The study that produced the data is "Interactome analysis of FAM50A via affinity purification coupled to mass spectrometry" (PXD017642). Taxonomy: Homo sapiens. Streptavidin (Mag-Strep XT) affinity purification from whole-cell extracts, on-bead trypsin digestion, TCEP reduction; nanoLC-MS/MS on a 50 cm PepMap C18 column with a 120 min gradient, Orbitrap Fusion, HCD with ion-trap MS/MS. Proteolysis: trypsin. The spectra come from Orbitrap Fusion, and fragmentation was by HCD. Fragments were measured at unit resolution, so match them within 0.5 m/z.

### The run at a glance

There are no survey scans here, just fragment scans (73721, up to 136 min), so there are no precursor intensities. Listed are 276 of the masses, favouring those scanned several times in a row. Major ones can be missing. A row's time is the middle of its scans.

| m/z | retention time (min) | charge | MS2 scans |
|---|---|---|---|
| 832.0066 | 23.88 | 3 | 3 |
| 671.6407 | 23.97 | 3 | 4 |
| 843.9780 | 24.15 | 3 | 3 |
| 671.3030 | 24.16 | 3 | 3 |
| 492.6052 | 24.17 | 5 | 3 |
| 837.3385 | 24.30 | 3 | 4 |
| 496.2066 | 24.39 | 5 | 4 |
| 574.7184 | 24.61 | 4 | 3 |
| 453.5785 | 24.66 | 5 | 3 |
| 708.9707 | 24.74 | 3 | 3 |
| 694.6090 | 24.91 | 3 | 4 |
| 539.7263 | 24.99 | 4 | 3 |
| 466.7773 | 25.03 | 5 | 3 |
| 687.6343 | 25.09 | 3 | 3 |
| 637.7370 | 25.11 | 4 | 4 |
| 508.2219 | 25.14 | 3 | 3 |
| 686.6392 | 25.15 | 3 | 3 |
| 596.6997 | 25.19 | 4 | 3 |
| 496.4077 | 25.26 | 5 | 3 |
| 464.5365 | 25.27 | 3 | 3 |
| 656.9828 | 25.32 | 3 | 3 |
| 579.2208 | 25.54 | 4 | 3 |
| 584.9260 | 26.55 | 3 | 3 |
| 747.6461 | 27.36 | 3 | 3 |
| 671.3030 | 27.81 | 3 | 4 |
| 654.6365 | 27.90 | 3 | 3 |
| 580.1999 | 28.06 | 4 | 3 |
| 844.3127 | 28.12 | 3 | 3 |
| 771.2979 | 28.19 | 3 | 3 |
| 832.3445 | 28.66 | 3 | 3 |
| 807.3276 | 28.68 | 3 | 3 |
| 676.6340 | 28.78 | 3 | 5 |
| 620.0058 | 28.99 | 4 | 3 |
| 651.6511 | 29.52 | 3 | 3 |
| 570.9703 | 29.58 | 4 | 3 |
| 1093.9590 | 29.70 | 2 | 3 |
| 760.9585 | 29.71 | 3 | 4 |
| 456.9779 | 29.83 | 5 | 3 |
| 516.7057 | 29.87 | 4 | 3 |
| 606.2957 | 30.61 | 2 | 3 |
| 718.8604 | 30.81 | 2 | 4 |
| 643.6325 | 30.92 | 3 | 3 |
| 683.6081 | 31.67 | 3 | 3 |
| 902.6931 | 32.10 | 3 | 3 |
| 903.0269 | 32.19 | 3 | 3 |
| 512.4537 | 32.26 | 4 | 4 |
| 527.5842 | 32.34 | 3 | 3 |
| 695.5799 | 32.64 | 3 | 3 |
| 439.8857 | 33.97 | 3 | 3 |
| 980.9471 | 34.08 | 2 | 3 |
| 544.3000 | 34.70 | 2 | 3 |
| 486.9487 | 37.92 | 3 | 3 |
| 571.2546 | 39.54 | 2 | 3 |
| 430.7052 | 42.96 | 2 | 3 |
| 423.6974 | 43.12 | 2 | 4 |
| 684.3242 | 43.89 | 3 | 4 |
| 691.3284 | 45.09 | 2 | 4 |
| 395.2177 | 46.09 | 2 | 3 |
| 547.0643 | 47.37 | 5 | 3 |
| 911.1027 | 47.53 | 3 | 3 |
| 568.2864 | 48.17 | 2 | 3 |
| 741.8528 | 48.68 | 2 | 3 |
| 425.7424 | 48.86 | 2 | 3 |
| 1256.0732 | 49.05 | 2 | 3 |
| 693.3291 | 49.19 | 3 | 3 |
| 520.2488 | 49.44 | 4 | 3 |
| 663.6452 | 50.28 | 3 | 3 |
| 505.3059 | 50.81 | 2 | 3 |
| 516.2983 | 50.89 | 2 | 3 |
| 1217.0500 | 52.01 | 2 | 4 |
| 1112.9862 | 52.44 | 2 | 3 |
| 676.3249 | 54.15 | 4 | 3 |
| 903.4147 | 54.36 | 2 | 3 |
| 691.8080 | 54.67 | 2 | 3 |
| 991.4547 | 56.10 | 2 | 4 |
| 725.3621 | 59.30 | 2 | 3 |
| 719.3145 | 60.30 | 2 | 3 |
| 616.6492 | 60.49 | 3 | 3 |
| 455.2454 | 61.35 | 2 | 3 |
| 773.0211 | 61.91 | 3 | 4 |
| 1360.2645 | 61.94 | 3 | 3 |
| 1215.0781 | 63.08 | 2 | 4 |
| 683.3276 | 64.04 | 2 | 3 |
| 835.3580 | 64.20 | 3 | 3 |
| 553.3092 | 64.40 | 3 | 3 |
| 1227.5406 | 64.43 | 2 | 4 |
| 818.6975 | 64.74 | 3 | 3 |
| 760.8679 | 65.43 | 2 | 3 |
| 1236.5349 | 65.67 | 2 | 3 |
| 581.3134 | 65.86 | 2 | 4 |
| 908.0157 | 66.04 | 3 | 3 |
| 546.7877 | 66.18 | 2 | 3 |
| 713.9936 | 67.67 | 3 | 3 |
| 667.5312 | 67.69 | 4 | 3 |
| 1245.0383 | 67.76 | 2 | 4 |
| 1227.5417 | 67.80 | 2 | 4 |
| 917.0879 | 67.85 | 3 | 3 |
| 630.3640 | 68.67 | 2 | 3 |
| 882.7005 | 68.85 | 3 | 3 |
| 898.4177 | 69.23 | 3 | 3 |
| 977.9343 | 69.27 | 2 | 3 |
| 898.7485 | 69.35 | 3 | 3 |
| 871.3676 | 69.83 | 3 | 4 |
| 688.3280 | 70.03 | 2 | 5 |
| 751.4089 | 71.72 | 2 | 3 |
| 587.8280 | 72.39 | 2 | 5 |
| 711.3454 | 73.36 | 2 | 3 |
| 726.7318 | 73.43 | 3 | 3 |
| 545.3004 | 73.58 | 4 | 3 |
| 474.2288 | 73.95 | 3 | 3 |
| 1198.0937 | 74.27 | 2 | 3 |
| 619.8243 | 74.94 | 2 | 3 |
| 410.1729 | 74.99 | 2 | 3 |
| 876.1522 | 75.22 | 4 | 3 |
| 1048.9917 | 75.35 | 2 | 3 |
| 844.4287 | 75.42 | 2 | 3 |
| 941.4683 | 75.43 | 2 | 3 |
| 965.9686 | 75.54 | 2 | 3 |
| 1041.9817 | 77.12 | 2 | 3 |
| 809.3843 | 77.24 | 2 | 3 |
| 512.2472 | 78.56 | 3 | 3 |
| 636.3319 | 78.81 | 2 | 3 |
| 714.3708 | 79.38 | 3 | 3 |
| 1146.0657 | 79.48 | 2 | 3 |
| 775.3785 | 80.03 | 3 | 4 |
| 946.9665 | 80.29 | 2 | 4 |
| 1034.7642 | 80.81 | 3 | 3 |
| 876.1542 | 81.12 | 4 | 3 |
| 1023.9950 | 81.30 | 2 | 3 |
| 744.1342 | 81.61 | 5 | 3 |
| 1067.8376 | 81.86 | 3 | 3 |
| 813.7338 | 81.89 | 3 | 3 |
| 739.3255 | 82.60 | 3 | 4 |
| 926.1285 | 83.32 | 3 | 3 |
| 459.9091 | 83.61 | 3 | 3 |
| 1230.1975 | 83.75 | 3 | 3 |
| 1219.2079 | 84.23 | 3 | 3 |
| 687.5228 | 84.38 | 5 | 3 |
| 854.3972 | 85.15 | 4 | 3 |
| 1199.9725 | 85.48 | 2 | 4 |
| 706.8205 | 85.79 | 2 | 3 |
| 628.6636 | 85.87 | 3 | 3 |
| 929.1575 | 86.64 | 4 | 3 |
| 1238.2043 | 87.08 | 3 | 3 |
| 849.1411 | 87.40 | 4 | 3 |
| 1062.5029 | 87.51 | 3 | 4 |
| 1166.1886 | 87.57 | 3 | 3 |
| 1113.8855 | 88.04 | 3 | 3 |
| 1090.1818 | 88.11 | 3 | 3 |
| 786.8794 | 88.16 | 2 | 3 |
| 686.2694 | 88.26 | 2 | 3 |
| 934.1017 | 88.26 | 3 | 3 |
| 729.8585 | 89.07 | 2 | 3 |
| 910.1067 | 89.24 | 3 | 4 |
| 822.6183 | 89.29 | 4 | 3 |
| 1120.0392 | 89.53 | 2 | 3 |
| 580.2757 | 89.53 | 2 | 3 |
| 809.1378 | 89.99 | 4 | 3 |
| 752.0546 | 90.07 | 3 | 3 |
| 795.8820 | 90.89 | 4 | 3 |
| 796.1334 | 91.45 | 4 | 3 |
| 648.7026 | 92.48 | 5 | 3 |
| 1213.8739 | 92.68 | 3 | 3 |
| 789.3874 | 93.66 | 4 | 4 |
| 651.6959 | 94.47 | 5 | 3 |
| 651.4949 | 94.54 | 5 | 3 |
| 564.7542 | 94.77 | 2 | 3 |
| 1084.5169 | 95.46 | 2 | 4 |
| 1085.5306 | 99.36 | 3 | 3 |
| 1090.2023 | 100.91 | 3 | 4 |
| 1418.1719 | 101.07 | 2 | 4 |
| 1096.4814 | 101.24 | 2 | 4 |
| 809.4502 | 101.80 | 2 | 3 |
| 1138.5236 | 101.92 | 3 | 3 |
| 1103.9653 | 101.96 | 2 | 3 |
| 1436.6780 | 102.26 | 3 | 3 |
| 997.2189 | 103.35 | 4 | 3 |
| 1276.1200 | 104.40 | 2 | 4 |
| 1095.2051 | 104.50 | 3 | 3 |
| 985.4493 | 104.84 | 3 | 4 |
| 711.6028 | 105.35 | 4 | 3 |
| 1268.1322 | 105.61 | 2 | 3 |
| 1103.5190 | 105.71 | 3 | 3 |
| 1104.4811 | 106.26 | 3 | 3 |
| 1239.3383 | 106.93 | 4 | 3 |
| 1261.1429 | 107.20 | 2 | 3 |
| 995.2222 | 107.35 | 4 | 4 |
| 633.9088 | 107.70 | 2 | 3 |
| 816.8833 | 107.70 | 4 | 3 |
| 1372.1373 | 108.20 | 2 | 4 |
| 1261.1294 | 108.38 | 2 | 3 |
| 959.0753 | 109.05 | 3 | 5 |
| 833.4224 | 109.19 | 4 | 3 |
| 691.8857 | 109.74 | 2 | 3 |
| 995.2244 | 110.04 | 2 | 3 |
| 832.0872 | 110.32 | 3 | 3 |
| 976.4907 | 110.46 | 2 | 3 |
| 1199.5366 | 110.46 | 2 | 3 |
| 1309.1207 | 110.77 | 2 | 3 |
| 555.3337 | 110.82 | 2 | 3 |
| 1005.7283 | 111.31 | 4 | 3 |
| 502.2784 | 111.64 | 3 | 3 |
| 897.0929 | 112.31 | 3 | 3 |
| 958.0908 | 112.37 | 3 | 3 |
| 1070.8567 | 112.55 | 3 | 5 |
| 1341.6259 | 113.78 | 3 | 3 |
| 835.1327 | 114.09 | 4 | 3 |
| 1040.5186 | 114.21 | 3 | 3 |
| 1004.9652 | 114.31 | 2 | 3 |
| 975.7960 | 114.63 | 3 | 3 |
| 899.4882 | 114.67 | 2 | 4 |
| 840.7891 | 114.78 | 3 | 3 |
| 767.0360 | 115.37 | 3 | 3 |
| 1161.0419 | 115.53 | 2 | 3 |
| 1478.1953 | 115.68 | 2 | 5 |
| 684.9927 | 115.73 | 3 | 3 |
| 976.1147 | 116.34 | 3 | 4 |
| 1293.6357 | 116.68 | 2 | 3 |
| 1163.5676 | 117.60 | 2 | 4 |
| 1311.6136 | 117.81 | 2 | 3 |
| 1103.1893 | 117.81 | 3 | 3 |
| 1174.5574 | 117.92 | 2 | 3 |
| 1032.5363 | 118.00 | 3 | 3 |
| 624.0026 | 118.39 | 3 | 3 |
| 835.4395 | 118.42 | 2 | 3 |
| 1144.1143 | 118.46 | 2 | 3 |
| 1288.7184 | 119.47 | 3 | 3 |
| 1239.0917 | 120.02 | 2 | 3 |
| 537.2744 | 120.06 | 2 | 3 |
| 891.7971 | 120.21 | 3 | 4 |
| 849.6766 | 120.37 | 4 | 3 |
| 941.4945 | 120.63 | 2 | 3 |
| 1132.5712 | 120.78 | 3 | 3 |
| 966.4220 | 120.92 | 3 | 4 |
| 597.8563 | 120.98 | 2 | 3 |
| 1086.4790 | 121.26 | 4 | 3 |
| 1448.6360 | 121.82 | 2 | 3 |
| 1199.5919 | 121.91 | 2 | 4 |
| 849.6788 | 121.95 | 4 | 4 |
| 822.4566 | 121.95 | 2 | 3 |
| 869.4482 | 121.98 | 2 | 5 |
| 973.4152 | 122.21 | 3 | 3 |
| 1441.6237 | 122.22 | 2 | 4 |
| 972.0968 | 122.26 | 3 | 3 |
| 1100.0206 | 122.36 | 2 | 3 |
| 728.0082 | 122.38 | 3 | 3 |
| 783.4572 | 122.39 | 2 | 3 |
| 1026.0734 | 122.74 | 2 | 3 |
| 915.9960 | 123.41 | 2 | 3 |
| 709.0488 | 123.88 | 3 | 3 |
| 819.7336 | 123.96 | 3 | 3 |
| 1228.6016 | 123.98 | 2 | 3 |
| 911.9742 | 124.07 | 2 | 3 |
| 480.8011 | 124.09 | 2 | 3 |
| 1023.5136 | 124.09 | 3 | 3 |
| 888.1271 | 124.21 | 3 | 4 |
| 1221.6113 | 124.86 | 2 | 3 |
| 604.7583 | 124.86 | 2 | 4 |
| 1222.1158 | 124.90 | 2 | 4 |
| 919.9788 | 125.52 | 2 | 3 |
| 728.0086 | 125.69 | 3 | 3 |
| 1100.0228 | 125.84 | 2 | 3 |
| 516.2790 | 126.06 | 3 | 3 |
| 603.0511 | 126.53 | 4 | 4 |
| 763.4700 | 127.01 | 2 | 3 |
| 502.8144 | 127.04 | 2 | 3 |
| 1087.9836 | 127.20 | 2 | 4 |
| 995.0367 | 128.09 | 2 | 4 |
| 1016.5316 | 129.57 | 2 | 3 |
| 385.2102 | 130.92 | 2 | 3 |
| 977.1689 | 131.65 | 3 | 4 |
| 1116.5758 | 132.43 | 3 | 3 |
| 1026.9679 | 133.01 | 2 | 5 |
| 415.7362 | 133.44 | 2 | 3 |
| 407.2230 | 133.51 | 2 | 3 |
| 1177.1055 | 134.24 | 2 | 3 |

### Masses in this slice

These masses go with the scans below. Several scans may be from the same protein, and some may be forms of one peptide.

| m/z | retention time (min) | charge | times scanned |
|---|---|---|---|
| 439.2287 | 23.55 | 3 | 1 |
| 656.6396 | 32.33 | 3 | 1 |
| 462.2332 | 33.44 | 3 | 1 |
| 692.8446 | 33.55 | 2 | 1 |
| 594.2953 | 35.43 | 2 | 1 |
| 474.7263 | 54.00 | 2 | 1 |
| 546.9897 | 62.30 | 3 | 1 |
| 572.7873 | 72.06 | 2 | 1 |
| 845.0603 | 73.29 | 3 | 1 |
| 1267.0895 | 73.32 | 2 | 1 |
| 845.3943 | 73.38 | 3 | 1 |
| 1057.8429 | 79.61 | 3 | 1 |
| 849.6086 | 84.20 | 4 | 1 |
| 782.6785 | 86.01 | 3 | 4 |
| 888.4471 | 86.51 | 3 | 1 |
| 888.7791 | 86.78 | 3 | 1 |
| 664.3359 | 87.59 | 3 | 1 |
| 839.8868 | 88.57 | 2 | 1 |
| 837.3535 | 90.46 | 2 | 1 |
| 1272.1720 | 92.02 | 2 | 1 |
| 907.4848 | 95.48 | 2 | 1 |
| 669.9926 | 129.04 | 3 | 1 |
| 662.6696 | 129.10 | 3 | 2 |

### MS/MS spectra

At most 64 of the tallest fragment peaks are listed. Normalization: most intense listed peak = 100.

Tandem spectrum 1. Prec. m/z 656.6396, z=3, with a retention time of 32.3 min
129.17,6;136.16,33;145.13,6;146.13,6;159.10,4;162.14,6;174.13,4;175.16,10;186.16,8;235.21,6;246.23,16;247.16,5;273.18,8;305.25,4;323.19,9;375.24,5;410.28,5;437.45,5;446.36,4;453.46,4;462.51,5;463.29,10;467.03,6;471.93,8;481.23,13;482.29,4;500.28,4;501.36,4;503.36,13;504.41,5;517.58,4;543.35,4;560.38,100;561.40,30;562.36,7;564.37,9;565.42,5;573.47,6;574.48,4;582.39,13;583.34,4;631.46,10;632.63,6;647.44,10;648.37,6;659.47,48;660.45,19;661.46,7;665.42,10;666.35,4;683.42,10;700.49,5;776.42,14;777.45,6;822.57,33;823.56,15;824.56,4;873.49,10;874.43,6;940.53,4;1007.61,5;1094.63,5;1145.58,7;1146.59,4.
Matches:
1. EKRYEDEGIGSSYMFR via the M+1 peak (prob. 65%)
What each peak is: y1 = 175.16, y8^2 = 481.23, y11^2 = 631.46, b8 = 1007.61, y2-NH3 = 305.25, b4-NH3 or b9^2 = 560.38, immonium Y = 136.16

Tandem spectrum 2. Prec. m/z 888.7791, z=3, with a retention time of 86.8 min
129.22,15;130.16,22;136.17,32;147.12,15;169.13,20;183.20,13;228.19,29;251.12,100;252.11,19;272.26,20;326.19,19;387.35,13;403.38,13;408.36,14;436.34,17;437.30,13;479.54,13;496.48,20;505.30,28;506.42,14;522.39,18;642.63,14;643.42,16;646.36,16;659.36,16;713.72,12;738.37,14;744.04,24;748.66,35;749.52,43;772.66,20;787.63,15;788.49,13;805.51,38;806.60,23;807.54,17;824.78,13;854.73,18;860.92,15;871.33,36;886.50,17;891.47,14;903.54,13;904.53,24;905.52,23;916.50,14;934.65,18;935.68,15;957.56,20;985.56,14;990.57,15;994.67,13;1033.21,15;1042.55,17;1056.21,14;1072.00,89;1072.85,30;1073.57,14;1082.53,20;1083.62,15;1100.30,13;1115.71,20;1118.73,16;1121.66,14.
Matches:
1. GPGNPVPGPLAPLPDYMSEEKLQ[Deamidated]EK (prob. 70%)
2. GPGNPVPGPLAPLPDYMSEEKLQEK via the M+1 peak (prob. 10%)
Either deamidation, or the instrument picked a heavier isotope.
What each peak is (best match): y1 = 147.12, y5 = 646.36, y7 = 904.53, y8^2 = 496.48, y10^2 = 643.42, y12^2 = 749.52, y14^2 = 854.73, y19^2 = 1072.00, b4 = 326.19, b6 = 522.39, b10 = 886.50, b11 = 957.56, y1-H2O = 129.22, b6-NH3 = 505.30, b8-NH3 = 659.36, y20^2 or b22-H2O^2 = 1121.66, immonium Y = 136.17

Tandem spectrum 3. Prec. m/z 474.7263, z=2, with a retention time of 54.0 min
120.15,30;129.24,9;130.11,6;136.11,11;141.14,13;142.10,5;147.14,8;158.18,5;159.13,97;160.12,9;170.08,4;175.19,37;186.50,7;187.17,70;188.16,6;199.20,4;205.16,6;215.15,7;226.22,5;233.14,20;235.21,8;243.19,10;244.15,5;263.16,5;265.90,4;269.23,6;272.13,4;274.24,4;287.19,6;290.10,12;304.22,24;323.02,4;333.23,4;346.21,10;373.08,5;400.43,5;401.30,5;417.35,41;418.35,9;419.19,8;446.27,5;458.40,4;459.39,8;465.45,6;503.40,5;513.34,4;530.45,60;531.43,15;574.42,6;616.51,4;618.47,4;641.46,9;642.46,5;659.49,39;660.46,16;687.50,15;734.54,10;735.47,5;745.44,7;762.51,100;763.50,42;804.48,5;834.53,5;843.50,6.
Matches:
1. DACELIER (prob. 90%)
What each peak is: y1 = 175.19, y2 = 304.22, y3 = 417.35, y4 = 530.45, y5 = 659.49, y6 = 762.51, b2 = 187.17, b3 = 290.10, y1-NH3 = 158.18, y2-NH3 = 287.19, y4-NH3 = 513.34, y5-H2O = 641.46, y6-NH3 = 745.44, b3-H2O = 272.13, b4-H2O = 401.30, a2 = 159.13, y3 iso1 = 418.35, y4 iso1 = 531.43, y5 iso1 = 660.46, y6 iso1 = 763.50

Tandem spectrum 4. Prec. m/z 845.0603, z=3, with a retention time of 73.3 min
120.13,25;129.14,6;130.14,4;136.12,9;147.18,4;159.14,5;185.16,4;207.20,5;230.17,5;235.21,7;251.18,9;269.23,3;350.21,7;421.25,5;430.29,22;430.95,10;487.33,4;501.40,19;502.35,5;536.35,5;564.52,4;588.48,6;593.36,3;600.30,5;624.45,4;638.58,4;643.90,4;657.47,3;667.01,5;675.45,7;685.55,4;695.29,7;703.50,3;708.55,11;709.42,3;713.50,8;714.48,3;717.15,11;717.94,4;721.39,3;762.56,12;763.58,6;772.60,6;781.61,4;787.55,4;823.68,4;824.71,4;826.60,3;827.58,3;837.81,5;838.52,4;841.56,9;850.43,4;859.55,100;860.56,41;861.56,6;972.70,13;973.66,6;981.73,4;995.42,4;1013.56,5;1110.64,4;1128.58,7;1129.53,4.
Matches:
1. FSDADGKEYDFGTQLPSSSPGSLK (prob. 99%)
What each peak is: y1 = 147.18, y5 = 501.40, y5^2 = 251.18, y6 = 588.48, y7 = 675.45, y8 = 762.56, y9 = 859.55, y9^2 = 430.29, y10 = 972.70, b2 = 235.21, b3 = 350.21, b4 = 421.25, b5 = 536.35, b6 = 593.36, b7 = 721.39, b8 = 850.43, b9 = 1013.56, b10 = 1128.58, b13^2 = 717.15, b14^2 = 781.61, y1-H2O = 129.14, y7-H2O = 657.47, y9-H2O = 841.56, b13-H2O^2 = 708.55, a2 = 207.20, immonium F = 120.13, immonium Y = 136.12, y5 iso1 = 502.35, y8 iso1 = 763.58, y9 iso1 = 860.56, b10 iso1 = 1129.53

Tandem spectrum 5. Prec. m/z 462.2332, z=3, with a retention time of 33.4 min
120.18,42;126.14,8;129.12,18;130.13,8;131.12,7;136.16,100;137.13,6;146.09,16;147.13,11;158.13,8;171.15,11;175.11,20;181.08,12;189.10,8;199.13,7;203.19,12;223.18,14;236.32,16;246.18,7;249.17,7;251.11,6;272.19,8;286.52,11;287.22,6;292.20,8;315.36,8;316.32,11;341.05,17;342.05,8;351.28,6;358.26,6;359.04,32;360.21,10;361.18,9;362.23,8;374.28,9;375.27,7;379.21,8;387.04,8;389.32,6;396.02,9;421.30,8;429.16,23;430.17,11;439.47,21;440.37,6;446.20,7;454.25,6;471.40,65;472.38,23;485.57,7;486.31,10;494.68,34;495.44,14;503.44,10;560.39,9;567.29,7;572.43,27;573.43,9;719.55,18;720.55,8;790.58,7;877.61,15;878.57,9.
Matches:
1. ESYQSAFTPAKR (prob. 99%)
What each peak is: y1 = 175.11, y3 = 374.28, y4 = 471.40, y4^2 = 236.32, y5 = 572.43, y6 = 719.55, y7 = 790.58, y7^2 = 396.02, y8 = 877.61, y8^2 = 439.47, y9^2 = 503.44, y1-NH3 = 158.13, y6-H2O^2 = 351.28, b2-H2O = 199.13, a2 = 189.10, a5 = 567.29, immonium F = 120.18, immonium Y = 136.16, y4 iso1 = 472.38, y5 iso1 = 573.43, y6 iso1 = 720.55, y8 iso1 = 878.57

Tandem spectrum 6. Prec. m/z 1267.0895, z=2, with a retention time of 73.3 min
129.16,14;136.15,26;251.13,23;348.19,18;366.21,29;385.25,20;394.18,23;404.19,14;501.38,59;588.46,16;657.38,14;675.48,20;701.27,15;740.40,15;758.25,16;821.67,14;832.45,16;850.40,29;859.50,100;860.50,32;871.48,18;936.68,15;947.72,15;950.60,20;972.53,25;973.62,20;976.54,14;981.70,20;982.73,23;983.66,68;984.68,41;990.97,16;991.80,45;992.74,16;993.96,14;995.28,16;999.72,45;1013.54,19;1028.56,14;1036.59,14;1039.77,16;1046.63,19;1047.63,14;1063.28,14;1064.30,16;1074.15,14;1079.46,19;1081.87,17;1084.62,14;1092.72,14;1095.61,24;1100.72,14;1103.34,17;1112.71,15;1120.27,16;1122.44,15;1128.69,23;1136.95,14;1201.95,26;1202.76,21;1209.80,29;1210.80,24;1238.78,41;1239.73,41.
Same neutral mass as scan 4, in a different charge state and at about the same time. The peaks in common include scan 4's b8, b9, y5, y6, y7, y9 and y10.
Matches:
1. FSDADGKEYDFGTQLPSSSPGSLK (prob. 99%)
What each peak is: y5 = 501.38, y6 = 588.46, y7 = 675.48, y9 = 859.50, y10 = 972.53, y11 = 1100.72, y19^2 = 999.72, y21^2 = 1092.72, b8 = 850.40, b9 = 1013.54, y1-H2O = 129.16, y7-H2O = 657.38, b8-H2O = 832.45, y4 or b4-NH3 = 404.19, immonium Y = 136.15, y9 iso1 = 860.50

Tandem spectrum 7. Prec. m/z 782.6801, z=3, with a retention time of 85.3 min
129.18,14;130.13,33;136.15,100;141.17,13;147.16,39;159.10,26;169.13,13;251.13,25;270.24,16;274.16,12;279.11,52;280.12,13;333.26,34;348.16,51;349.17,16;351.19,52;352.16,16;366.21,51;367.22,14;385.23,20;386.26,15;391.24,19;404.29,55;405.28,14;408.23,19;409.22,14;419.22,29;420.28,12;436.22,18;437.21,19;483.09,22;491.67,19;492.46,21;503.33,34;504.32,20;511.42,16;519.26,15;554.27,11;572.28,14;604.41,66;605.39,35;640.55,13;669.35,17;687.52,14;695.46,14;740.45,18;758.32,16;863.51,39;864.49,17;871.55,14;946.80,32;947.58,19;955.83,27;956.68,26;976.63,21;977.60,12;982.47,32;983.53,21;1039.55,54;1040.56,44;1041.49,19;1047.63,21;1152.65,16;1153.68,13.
Matches: no confident match

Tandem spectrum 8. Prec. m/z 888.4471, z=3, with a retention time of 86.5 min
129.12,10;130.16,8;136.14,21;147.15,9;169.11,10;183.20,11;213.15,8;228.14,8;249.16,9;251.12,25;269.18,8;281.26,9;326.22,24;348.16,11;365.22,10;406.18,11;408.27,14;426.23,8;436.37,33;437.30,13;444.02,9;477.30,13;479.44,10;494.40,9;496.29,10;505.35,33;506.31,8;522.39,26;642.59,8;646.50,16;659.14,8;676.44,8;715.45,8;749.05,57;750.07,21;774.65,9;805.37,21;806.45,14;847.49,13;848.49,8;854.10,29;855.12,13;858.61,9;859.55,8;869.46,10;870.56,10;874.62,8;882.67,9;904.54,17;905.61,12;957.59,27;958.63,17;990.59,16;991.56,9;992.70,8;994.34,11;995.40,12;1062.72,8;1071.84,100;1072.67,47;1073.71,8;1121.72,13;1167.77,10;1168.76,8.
Matches:
1. GPGNPVPGPLAPLPDYMSEEKLQEK (prob. 98%)
What each peak is: y1 = 147.15, y8 = 990.59, y12^2 = 749.05, y13^2 = 805.37, y14^2 = 854.10, y19^2 = 1071.84, b4 = 326.22, b6 = 522.39, b8 = 676.44, b11 = 957.59, b13 = 1167.77, y1-H2O = 129.12, y19-H2O^2 = 1062.72, b6-NH3 = 505.35, p-H2O^3 = 882.67, immonium Y = 136.14, b6-NH3 iso1 = 506.31, b11 iso1 = 958.63, y8 iso1 = 991.56, b13 iso1 = 1168.76

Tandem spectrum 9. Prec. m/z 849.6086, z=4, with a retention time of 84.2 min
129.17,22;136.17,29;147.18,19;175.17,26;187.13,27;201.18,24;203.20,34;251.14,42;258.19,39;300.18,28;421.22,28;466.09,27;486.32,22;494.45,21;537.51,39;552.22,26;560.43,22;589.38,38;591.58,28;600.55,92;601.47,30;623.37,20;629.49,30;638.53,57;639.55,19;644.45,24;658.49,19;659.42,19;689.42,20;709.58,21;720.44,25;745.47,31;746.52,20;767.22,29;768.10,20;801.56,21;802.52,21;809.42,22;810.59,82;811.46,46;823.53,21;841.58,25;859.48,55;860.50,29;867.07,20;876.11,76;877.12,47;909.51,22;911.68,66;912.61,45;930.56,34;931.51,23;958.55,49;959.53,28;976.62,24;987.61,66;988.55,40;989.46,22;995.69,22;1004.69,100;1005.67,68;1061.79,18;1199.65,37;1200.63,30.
Matches:
1. IEHTYTGGVDSDLGEAMSDCDPDGPLMCHTTK (prob. 90%)
What each peak is: y1 = 147.18, y3^2 = 175.17, y4 = 486.32, y5 = 589.38, y6 = 720.44, y8 = 930.56, y8^2 = 466.09, y9 = 987.61, y9^2 = 494.45, y11 = 1199.65, y11^2 = 600.55, y13^2 = 709.58, y15^2 = 810.59, y16^2 = 876.11, y17^2 = 911.68, y19^2 = 1004.69, b5 = 644.45, b6 = 745.47, b7 = 802.52, b8 = 859.48, b9 = 958.55, b10^2 = 537.51, b12^2 = 638.53, b16^2 = 823.53, y1-H2O = 129.17, y16-H2O^2 = 867.07, y19-H2O^2 = 995.69, immonium Y = 136.17, b8 iso1 = 860.50, y8 iso1 = 931.51, b9 iso1 = 959.53, y9 iso1 = 988.55, y11 iso1 = 1200.63

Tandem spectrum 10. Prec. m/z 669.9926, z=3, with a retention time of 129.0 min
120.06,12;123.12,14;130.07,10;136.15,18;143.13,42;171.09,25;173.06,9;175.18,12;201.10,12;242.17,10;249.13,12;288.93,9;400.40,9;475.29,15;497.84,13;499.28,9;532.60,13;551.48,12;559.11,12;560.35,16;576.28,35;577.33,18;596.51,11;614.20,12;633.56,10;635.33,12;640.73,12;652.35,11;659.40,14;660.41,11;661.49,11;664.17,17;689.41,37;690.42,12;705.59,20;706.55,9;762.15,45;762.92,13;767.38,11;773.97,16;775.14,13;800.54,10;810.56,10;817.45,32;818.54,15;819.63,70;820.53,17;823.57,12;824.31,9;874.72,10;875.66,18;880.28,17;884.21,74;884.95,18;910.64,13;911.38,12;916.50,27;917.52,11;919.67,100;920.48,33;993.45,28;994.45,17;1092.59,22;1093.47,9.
Matches:
1. GLAEDIENEVVQITWNR and a sodium ion in place of a proton (+21.982 Da), position not fixed by the fragments (prob. 90%)
What each peak is: y1 = 175.18, y3 = 475.29, y4 = 576.28, y5 = 689.41, y6 = 817.45, y7 = 916.50, y11^2 = 705.59, y12^2 = 762.15, y13^2 = 819.63, y14^2 = 884.21, y15^2 = 919.67, b2 = 171.09, b3 = 242.17, b9 = 993.45, b10 = 1092.59, b11^2 = 596.51, b14^2 = 767.38, a2 = 143.13, p-H2O^3 = 664.17, y4 iso1 = 577.33, y5 iso1 = 690.42, y6 iso1 = 818.54, b9 iso1 = 994.45, b10 iso1 = 1093.47

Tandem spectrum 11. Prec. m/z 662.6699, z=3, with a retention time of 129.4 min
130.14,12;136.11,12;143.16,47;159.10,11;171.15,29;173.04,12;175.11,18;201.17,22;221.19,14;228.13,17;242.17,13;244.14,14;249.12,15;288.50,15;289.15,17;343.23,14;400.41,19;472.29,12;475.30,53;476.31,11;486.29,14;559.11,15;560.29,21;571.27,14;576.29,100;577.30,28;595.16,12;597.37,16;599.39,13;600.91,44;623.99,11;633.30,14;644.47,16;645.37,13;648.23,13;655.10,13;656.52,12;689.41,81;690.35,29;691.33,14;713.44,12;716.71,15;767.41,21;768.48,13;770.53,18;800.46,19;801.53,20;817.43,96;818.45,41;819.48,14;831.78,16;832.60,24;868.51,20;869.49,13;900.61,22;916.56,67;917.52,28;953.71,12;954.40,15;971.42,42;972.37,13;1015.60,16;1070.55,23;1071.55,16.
Against scan 10, this peptide measures about 21.97 Da lighter. Shared peaks include scan 10's b2, b3, y1, y3, y4, y5, y6 and y7. Shifted by that mass: scan 10's b9 to 971.42, b10 to 1070.55.
Matches:
1. GLAEDIENEVVQITWNR (prob. 99%)
What each peak is: y1 = 175.11, y2 = 289.15, y3 = 475.30, y4 = 576.29, y5 = 689.41, y6 = 817.43, y7 = 916.56, y8 = 1015.60, b2 = 171.15, b3 = 242.17, b5 = 486.29, b6 = 599.39, b9 = 971.42, b10 = 1070.55, y6-NH3 = 800.46, a2 = 143.16, a4 = 343.23, immonium W = 159.10, y3 iso1 = 476.31, y4 iso1 = 577.30, y5 iso1 = 690.35, y6 iso1 = 818.45, y7 iso1 = 917.52, b9 iso1 = 972.37, b10 iso1 = 1071.55

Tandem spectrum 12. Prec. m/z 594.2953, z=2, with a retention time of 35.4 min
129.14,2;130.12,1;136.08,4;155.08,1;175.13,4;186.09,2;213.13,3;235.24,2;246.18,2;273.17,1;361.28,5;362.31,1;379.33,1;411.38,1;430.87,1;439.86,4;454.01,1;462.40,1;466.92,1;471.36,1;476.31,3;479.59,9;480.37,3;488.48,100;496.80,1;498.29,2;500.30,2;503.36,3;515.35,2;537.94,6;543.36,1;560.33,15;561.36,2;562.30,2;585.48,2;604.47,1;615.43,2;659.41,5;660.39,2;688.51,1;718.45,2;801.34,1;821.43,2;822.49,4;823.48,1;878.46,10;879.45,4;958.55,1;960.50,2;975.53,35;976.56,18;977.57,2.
Matches:
1. [+42.0106]-AVPGCNKDSVR (prob. 90%)
What each peak is: y1 = 175.13, y3 = 361.28, y4 = 476.31, y7 = 821.43, y8 = 878.46, y8^2 = 439.86, y9 = 975.53, y9^2 = 488.48, y10^2 = 537.94, b2 = 213.13, y9-H2O^2 = 479.59, y3 iso1 = 362.31, y8 iso1 = 879.45, y9 iso1 = 976.56

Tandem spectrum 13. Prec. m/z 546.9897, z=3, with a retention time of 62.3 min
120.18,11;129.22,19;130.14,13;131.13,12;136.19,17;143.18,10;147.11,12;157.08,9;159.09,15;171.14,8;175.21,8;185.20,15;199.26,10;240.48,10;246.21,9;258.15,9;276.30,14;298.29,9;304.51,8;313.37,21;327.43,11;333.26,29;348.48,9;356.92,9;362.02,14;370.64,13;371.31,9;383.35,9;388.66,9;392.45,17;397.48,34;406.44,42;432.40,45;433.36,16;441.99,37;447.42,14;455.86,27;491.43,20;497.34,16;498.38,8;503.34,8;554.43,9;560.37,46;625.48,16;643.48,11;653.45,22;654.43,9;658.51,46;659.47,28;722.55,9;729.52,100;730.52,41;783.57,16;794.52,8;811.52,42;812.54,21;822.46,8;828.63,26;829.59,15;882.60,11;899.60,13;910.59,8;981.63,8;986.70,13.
Matches:
1. KRPN[Deamidated]GVSAVALLVGEK (prob. 90%)
What each peak is: y1 = 147.11, y2 = 276.30, y3 = 333.26, y4 = 432.40, y6 = 658.51, y7 = 729.52, y8 = 828.63, y9 = 899.60, y10 = 986.70, b2^2 = 143.18, b4 = 497.34, b5 = 554.43, b6 = 653.45, b6^2 = 327.43, b8 = 811.52, b8^2 = 406.44, b9 = 910.59, b9^2 = 455.86, b10 = 981.63, b10^2 = 491.43, y1-H2O = 129.22, b8-NH3 = 794.52, b8-H2O^2 = 397.48, a6 = 625.48, y9-NH3 or a9 = 882.60, y4 iso1 = 433.36, b6 iso1 = 654.43, y7 iso1 = 730.52, b8 iso1 = 812.54, y8 iso1 = 829.59

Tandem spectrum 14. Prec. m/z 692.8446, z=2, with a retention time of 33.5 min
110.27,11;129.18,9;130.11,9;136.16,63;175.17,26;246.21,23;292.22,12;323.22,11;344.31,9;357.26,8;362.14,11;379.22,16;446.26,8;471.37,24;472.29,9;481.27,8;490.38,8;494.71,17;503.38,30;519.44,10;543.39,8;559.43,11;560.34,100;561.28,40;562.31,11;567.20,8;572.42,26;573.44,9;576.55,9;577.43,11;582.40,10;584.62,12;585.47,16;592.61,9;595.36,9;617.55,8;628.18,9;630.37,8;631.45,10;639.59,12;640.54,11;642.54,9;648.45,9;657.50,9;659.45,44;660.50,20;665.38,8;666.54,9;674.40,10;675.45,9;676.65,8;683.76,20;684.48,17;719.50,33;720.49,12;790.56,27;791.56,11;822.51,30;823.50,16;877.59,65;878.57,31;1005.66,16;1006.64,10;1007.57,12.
The same neutral mass as scan 5, at another charge and at about the same time. Shared peaks include scan 5's y1, y4, y5, y6, y7, y8 and y9^2.
Matches:
1. ESYQSAFTPAKR (prob. 99%)
What each peak is: y1 = 175.17, y4 = 471.37, y5 = 572.42, y6 = 719.50, y7 = 790.56, y8 = 877.59, y9 = 1005.66, y9^2 = 503.38, b5 = 595.36, y3-NH3 = 357.26, b3-H2O = 362.14, immonium Y = 136.16, y4 iso1 = 472.29, y5 iso1 = 573.44, y6 iso1 = 720.49, y7 iso1 = 791.56, y8 iso1 = 878.57, y9 iso1 = 1006.64

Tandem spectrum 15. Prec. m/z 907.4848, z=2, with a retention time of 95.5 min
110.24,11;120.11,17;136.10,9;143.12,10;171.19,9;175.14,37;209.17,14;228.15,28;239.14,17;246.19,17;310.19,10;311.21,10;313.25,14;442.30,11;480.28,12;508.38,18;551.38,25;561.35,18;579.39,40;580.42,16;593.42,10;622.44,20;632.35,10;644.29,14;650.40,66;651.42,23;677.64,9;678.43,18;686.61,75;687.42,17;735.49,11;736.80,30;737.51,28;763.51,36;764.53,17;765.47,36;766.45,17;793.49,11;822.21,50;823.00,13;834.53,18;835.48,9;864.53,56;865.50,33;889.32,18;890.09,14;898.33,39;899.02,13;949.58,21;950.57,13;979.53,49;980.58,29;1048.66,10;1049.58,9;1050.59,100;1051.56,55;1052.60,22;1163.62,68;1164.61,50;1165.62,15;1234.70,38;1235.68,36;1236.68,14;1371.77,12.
Matches:
1. GIGLTHALADVSGLAFDR via the M+1 peak (prob. 90%)
What each peak is: y1 = 175.14, y4 = 508.38, y6 = 678.43, y7 = 765.47, y8 = 864.53, y9 = 979.53, y10 = 1050.59, y11 = 1163.62, y12 = 1234.70, y13 = 1371.77, y13^2 = 686.61, y15^2 = 793.49, y16^2 = 822.21, b2 = 171.19, b3 = 228.15, b5 = 442.30, b6 = 579.39, b7 = 650.40, b8 = 763.51, b9 = 834.53, b10 = 949.58, b11 = 1048.66, b6-H2O = 561.35, b7-H2O = 632.35, a2 = 143.12, a4 = 313.25, a6 = 551.38, a7 = 622.44, a8 = 735.49, p-H2O^2 = 898.33, immonium H = 110.24, immonium F = 120.11, b6 iso1 = 580.42, b7 iso1 = 651.42, b8 iso1 = 764.53, y7 iso1 = 766.45, b9 iso1 = 835.48, y8 iso1 = 865.50, b10 iso1 = 950.57, y9 iso1 = 980.58, y10 iso1 = 1051.56, y11 iso1 = 1164.61, y12 iso1 = 1235.68

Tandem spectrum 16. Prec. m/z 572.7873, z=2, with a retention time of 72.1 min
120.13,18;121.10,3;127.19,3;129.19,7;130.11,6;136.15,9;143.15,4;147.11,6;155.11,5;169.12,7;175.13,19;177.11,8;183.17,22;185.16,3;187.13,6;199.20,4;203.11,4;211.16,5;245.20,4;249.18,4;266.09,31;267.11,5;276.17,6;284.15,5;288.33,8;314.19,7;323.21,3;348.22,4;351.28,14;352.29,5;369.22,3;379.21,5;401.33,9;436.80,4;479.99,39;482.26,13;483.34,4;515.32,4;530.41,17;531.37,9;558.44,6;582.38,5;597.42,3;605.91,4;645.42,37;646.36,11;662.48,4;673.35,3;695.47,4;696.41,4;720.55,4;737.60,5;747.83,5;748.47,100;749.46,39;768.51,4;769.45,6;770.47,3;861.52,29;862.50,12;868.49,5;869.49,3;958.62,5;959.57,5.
Matches:
1. EGPLCDELIR (prob. 90%)
What each peak is: y1 = 175.13, y2 = 288.33, y3 = 401.33, y4 = 530.41, y5 = 645.42, y5^2 = 323.21, y6 = 748.47, y7 = 861.52, y8 = 958.62, y8^2 = 479.99, b2 = 187.13, b3 = 284.15, b2-H2O = 169.12, b3-H2O = 266.09, b4-H2O = 379.21, b5-H2O = 482.26, a4 = 369.22, b5-H2O iso1 = 483.34, y5 iso1 = 646.36, y6 iso1 = 749.46, y7 iso1 = 862.50

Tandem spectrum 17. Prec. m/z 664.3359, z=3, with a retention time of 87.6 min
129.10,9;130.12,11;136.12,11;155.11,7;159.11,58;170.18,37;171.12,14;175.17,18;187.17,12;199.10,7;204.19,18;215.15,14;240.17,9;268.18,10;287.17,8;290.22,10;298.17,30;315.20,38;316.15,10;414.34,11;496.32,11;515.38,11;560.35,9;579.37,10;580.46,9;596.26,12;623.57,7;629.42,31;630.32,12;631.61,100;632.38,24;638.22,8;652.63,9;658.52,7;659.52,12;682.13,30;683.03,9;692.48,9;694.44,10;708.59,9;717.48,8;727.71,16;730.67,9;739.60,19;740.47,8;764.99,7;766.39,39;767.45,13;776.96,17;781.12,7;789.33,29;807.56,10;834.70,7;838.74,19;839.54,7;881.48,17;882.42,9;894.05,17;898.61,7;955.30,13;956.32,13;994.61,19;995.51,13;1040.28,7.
Matches:
1. WQVVDTPGILDHPLEDR via the M+1 peak (prob. 65%)
What each peak is: y1 = 175.17, y2 = 290.22, y5 = 629.42, y6 = 766.39, y7 = 881.48, y8 = 994.61, y11^2 = 631.61, y12^2 = 682.13, y13^2 = 739.60, y15^2 = 838.74, b2 = 315.20, b3 = 414.34, b2-NH3 = 298.17, b4-NH3 = 496.32, a2 = 287.17, immonium W = 159.11, y5 iso1 = 630.32, y6 iso1 = 767.45, y7 iso1 = 882.42, y8 iso1 = 995.51

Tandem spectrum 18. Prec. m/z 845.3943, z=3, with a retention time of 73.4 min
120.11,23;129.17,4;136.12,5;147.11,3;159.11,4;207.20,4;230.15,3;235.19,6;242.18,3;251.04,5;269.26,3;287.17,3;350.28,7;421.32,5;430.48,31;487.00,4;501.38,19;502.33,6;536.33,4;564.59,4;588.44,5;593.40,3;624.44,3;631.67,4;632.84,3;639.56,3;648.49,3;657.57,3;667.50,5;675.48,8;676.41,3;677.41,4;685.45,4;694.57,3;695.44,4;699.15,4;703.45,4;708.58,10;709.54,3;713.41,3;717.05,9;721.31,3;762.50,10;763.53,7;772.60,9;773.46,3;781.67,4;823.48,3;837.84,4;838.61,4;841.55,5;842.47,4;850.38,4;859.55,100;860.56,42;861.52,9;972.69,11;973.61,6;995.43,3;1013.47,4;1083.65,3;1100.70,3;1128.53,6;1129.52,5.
Matches:
1. FSDADGKEYDFGTQLPSSSPGSLK via the M+1 peak (prob. 90%)
What each peak is: y1 = 147.11, y5 = 501.38, y6 = 588.44, y7 = 675.48, y8 = 762.50, y9 = 859.55, y9^2 = 430.48, y10 = 972.69, y11 = 1100.70, b2 = 235.19, b3 = 350.28, b4 = 421.32, b5 = 536.33, b6 = 593.40, b8 = 850.38, b9 = 1013.47, b10 = 1128.53, b13^2 = 717.05, y1-H2O = 129.17, y9-H2O = 841.55, b13-H2O^2 = 708.58, b14-H2O^2 = 772.60, a2 = 207.20, immonium F = 120.11, immonium Y = 136.12, y5 iso1 = 502.33, y7 iso1 = 676.41, y9 iso1 = 860.56, b10 iso1 = 1129.52

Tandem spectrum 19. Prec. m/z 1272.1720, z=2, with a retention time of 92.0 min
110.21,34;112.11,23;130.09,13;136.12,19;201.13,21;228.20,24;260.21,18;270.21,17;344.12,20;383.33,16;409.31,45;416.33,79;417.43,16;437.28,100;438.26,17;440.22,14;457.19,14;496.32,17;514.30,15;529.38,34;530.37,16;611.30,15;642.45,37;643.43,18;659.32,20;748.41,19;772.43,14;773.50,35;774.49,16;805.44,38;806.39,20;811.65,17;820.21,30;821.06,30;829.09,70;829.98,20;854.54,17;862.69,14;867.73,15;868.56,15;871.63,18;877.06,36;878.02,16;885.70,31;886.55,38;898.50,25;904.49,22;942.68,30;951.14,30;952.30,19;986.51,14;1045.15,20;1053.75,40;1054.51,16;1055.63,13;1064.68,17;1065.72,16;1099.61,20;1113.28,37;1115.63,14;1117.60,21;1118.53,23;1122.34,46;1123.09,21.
Matches:
1. TEGKLNEIGLNVSMDGQPKDGLVK via the M+1 peak (prob. 35%)
What each peak is: y6 = 659.32, b5 = 529.38, b7 = 772.43, b8 = 885.70, b9 = 942.68, y1-NH3 = 130.09, y2-H2O = 228.20, y5-NH3 = 514.30, b3-H2O = 270.21, b8-NH3 = 868.56, a3 = 260.21, b4 or y4 = 416.33, b8-H2O or y8-NH3 = 867.73, b5 iso1 = 530.37

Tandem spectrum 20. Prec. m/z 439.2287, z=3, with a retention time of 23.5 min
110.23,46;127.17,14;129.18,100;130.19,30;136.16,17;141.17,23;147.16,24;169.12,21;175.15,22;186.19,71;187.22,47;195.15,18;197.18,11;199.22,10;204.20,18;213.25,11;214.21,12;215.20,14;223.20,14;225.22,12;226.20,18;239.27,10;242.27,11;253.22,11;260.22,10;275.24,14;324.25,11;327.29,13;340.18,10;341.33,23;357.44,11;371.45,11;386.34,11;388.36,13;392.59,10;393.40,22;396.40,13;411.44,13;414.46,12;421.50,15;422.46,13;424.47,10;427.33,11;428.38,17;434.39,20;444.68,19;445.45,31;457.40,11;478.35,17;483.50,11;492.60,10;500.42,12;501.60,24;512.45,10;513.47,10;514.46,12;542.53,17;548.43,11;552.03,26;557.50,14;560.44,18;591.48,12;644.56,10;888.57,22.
Matches:
1. NVTLCGHLHHGK (prob. 90%)
What each peak is: y1 = 147.16, y2 = 204.20, y3 = 341.33, y4 = 478.35, y5 = 591.48, y7^2 = 393.40, y8 = 888.57, y9^2 = 501.60, y10^2 = 552.03, b2 = 214.21, b4 = 428.38, y1-H2O = 129.18, y3-NH3 = 324.25, b2-NH3 = 197.18, a2 or y2-H2O = 186.19, immonium H = 110.23

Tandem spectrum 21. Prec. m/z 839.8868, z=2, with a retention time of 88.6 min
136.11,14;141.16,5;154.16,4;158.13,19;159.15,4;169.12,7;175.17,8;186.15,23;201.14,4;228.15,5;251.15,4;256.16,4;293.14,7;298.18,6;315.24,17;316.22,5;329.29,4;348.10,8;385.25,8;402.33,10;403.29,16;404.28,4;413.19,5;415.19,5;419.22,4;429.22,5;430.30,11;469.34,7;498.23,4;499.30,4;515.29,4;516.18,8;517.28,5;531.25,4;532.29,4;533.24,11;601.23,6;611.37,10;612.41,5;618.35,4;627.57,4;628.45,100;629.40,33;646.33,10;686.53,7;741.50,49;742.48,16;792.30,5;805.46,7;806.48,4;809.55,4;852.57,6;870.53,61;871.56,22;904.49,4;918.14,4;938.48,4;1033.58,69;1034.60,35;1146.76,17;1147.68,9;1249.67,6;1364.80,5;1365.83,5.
Matches:
1. NAEDCLYELPENIR (prob. 90%)
What each peak is: y1 = 175.17, y3 = 402.33, y4 = 531.25, y5 = 628.45, y6 = 741.50, y7 = 870.53, y8 = 1033.58, y9 = 1146.76, y10 = 1249.67, y11 = 1364.80, b2 = 186.15, b3 = 315.24, b4 = 430.30, b5 = 533.24, b6 = 646.33, b8 = 938.48, y3-NH3 = 385.25, y5-NH3 = 611.37, y7-H2O = 852.57, b2-NH3 = 169.12, b3-NH3 = 298.18, b4-NH3 = 413.19, b5-H2O = 515.29, b5-NH3 = 516.18, b7-NH3 = 792.30, a6 = 618.35, a2 or y1-NH3 = 158.13, immonium Y = 136.11, y5-NH3 iso1 = 612.41, y5 iso1 = 629.40, y6 iso1 = 742.48, y7 iso1 = 871.56, y8 iso1 = 1034.60, y9 iso1 = 1147.68, y11 iso1 = 1365.83

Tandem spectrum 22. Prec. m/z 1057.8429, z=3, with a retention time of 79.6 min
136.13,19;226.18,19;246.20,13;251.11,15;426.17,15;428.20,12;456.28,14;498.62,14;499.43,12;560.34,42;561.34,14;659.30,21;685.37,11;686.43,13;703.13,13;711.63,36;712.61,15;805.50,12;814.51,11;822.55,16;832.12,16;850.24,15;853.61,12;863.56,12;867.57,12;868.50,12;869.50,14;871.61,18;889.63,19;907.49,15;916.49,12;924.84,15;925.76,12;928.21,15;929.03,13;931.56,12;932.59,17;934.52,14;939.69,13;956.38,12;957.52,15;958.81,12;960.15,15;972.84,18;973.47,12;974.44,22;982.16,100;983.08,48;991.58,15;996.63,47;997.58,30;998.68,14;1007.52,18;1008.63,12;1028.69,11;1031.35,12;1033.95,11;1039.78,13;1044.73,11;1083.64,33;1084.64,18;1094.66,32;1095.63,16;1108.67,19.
Matches:
1. EMEPLGWIHTQPNESPQLSPQDVTTHAK via the M+1 peak (prob. 25%)
2. EMEPLGWIHTQPN[Deamidated]ESPQLSPQDVTTHAK (prob. 10%)
3. EMEPLGWIHTQ[Deamidated]PNESPQLSPQDVTTHAK (prob. 5%)
What each peak is (best match): y4 = 456.28, y9 = 996.63, y10 = 1083.64, y13^2 = 711.63, y17^2 = 924.84, y19^2 = 1039.78, b8 = 956.38, b14^2 = 832.12, b18^2 = 1044.73, y9 iso1 = 997.58, y10 iso1 = 1084.64

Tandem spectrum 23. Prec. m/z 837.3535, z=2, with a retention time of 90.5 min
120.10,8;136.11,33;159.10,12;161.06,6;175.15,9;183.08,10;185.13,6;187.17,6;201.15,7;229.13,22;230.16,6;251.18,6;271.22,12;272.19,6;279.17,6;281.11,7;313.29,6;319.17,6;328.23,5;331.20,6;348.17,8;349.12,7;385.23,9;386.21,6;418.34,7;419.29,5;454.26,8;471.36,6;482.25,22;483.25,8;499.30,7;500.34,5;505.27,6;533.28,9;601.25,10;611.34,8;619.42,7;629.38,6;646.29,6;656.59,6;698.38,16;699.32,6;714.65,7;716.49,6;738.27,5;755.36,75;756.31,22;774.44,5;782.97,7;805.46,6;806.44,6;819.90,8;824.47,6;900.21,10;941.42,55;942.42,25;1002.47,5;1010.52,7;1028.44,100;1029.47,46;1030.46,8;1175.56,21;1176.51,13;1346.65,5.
Matches:
1. LDVGNFSWGSECCTR (prob. 90%)
What each peak is: y1 = 175.15, y5 = 611.34, y6 = 698.38, y7 = 755.36, y8 = 941.42, y9 = 1028.44, y10 = 1175.56, y12 = 1346.65, b2 = 229.13, b3 = 328.23, b4 = 385.23, b5 = 499.30, b6 = 646.29, y7-NH3 = 738.27, y9-H2O = 1010.52, b6-NH3 = 629.38, b7-NH3 = 716.49, a2 = 201.15, y4 or b5-NH3 = 482.25, immonium F = 120.10, immonium W = 159.10, y6 iso1 = 699.32, y7 iso1 = 756.31, y8 iso1 = 942.42, y9 iso1 = 1029.47, y10 iso1 = 1176.51

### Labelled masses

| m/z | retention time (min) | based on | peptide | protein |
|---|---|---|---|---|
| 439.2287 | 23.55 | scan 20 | NVTLCGHLHHGK | EFTUD2 |
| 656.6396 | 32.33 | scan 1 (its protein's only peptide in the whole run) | EKRYEDEGIGSSYMFR via the M+1 peak (uncertain) | SETD1B, if the peptide is right (rests on one peptide) |
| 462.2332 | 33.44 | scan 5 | ESYQSAFTPAKR | RNF220 |
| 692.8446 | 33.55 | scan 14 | ESYQSAFTPAKR | RNF220 |
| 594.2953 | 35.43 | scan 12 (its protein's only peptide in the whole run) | [+42.0106]-AVPGCNKDSVR | SREK1IP1 (rests on one peptide) |
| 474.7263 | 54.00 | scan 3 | DACELIER | TMA16 |
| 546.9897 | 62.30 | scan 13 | KRPN[Deamidated]GVSAVALLVGEK | C9orf78 |
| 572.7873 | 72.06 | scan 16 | EGPLCDELIR | EFTUD2 |
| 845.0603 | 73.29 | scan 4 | FSDADGKEYDFGTQLPSSSPGSLK | RNF220 |
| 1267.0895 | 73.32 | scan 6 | FSDADGKEYDFGTQLPSSSPGSLK | RNF220 |
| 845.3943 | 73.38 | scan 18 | FSDADGKEYDFGTQLPSSSPGSLK via the M+1 peak | RNF220 |
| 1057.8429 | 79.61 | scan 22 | EMEPLGWIHTQPNESPQLSPQDVTTHAK via the M+1 peak (only a guess) | PRPF8, if the peptide is right |
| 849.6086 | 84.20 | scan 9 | IEHTYTGGVDSDLGEAMSDCDPDGPLMCHTTK | EFTUD2 |
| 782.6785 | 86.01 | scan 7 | unknown | - |
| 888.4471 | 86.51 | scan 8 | GPGNPVPGPLAPLPDYMSEEKLQEK | PRPF8 |
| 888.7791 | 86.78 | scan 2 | GPGNPVPGPLAPLPDYMSEEKLQ[Deamidated]EK (uncertain) | PRPF8, if the peptide is right |
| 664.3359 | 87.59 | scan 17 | WQVVDTPGILDHPLEDR via the M+1 peak (uncertain) | GTPBP4, if the peptide is right |
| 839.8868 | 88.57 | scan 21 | NAEDCLYELPENIR | C9orf78 |
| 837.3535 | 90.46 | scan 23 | LDVGNFSWGSECCTR | RPS8 |
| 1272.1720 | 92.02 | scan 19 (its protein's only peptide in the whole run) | TEGKLNEIGLNVSMDGQPKDGLVK via the M+1 peak (only a guess) | MAP4, if the peptide is right (rests on one peptide) |
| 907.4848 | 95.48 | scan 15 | GIGLTHALADVSGLAFDR via the M+1 peak | - |
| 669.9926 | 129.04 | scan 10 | GLAEDIENEVVQITWNR, carrying a sodium ion in place of a proton (+21.982 Da) at an undetermined site | EFTUD2 |
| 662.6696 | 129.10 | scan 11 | GLAEDIENEVVQITWNR | EFTUD2 |

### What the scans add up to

- Scans 4, 5, 6, 14 and 18: 2 peptides of E3 ubiquitin-protein ligase RNF220 (RNF220, Q5VTB9). These scans cover residues 130-141 and 155-178 of its 566 residues.
- Scans 9, 10, 11, 16 and 20: 4 peptides of 116 kDa U5 small nuclear ribonucleoprotein component (EFTUD2, Q15029). These scans cover residues 131-142, 449-480, 695-711 and 776-785 of its 972 residues.
- Scans 13 and 21: 2 peptides of Splicing factor C9orf78 (C9orf78, Q9NZ63). These scans cover residues 42-57 and 141-154 of its 289 residues.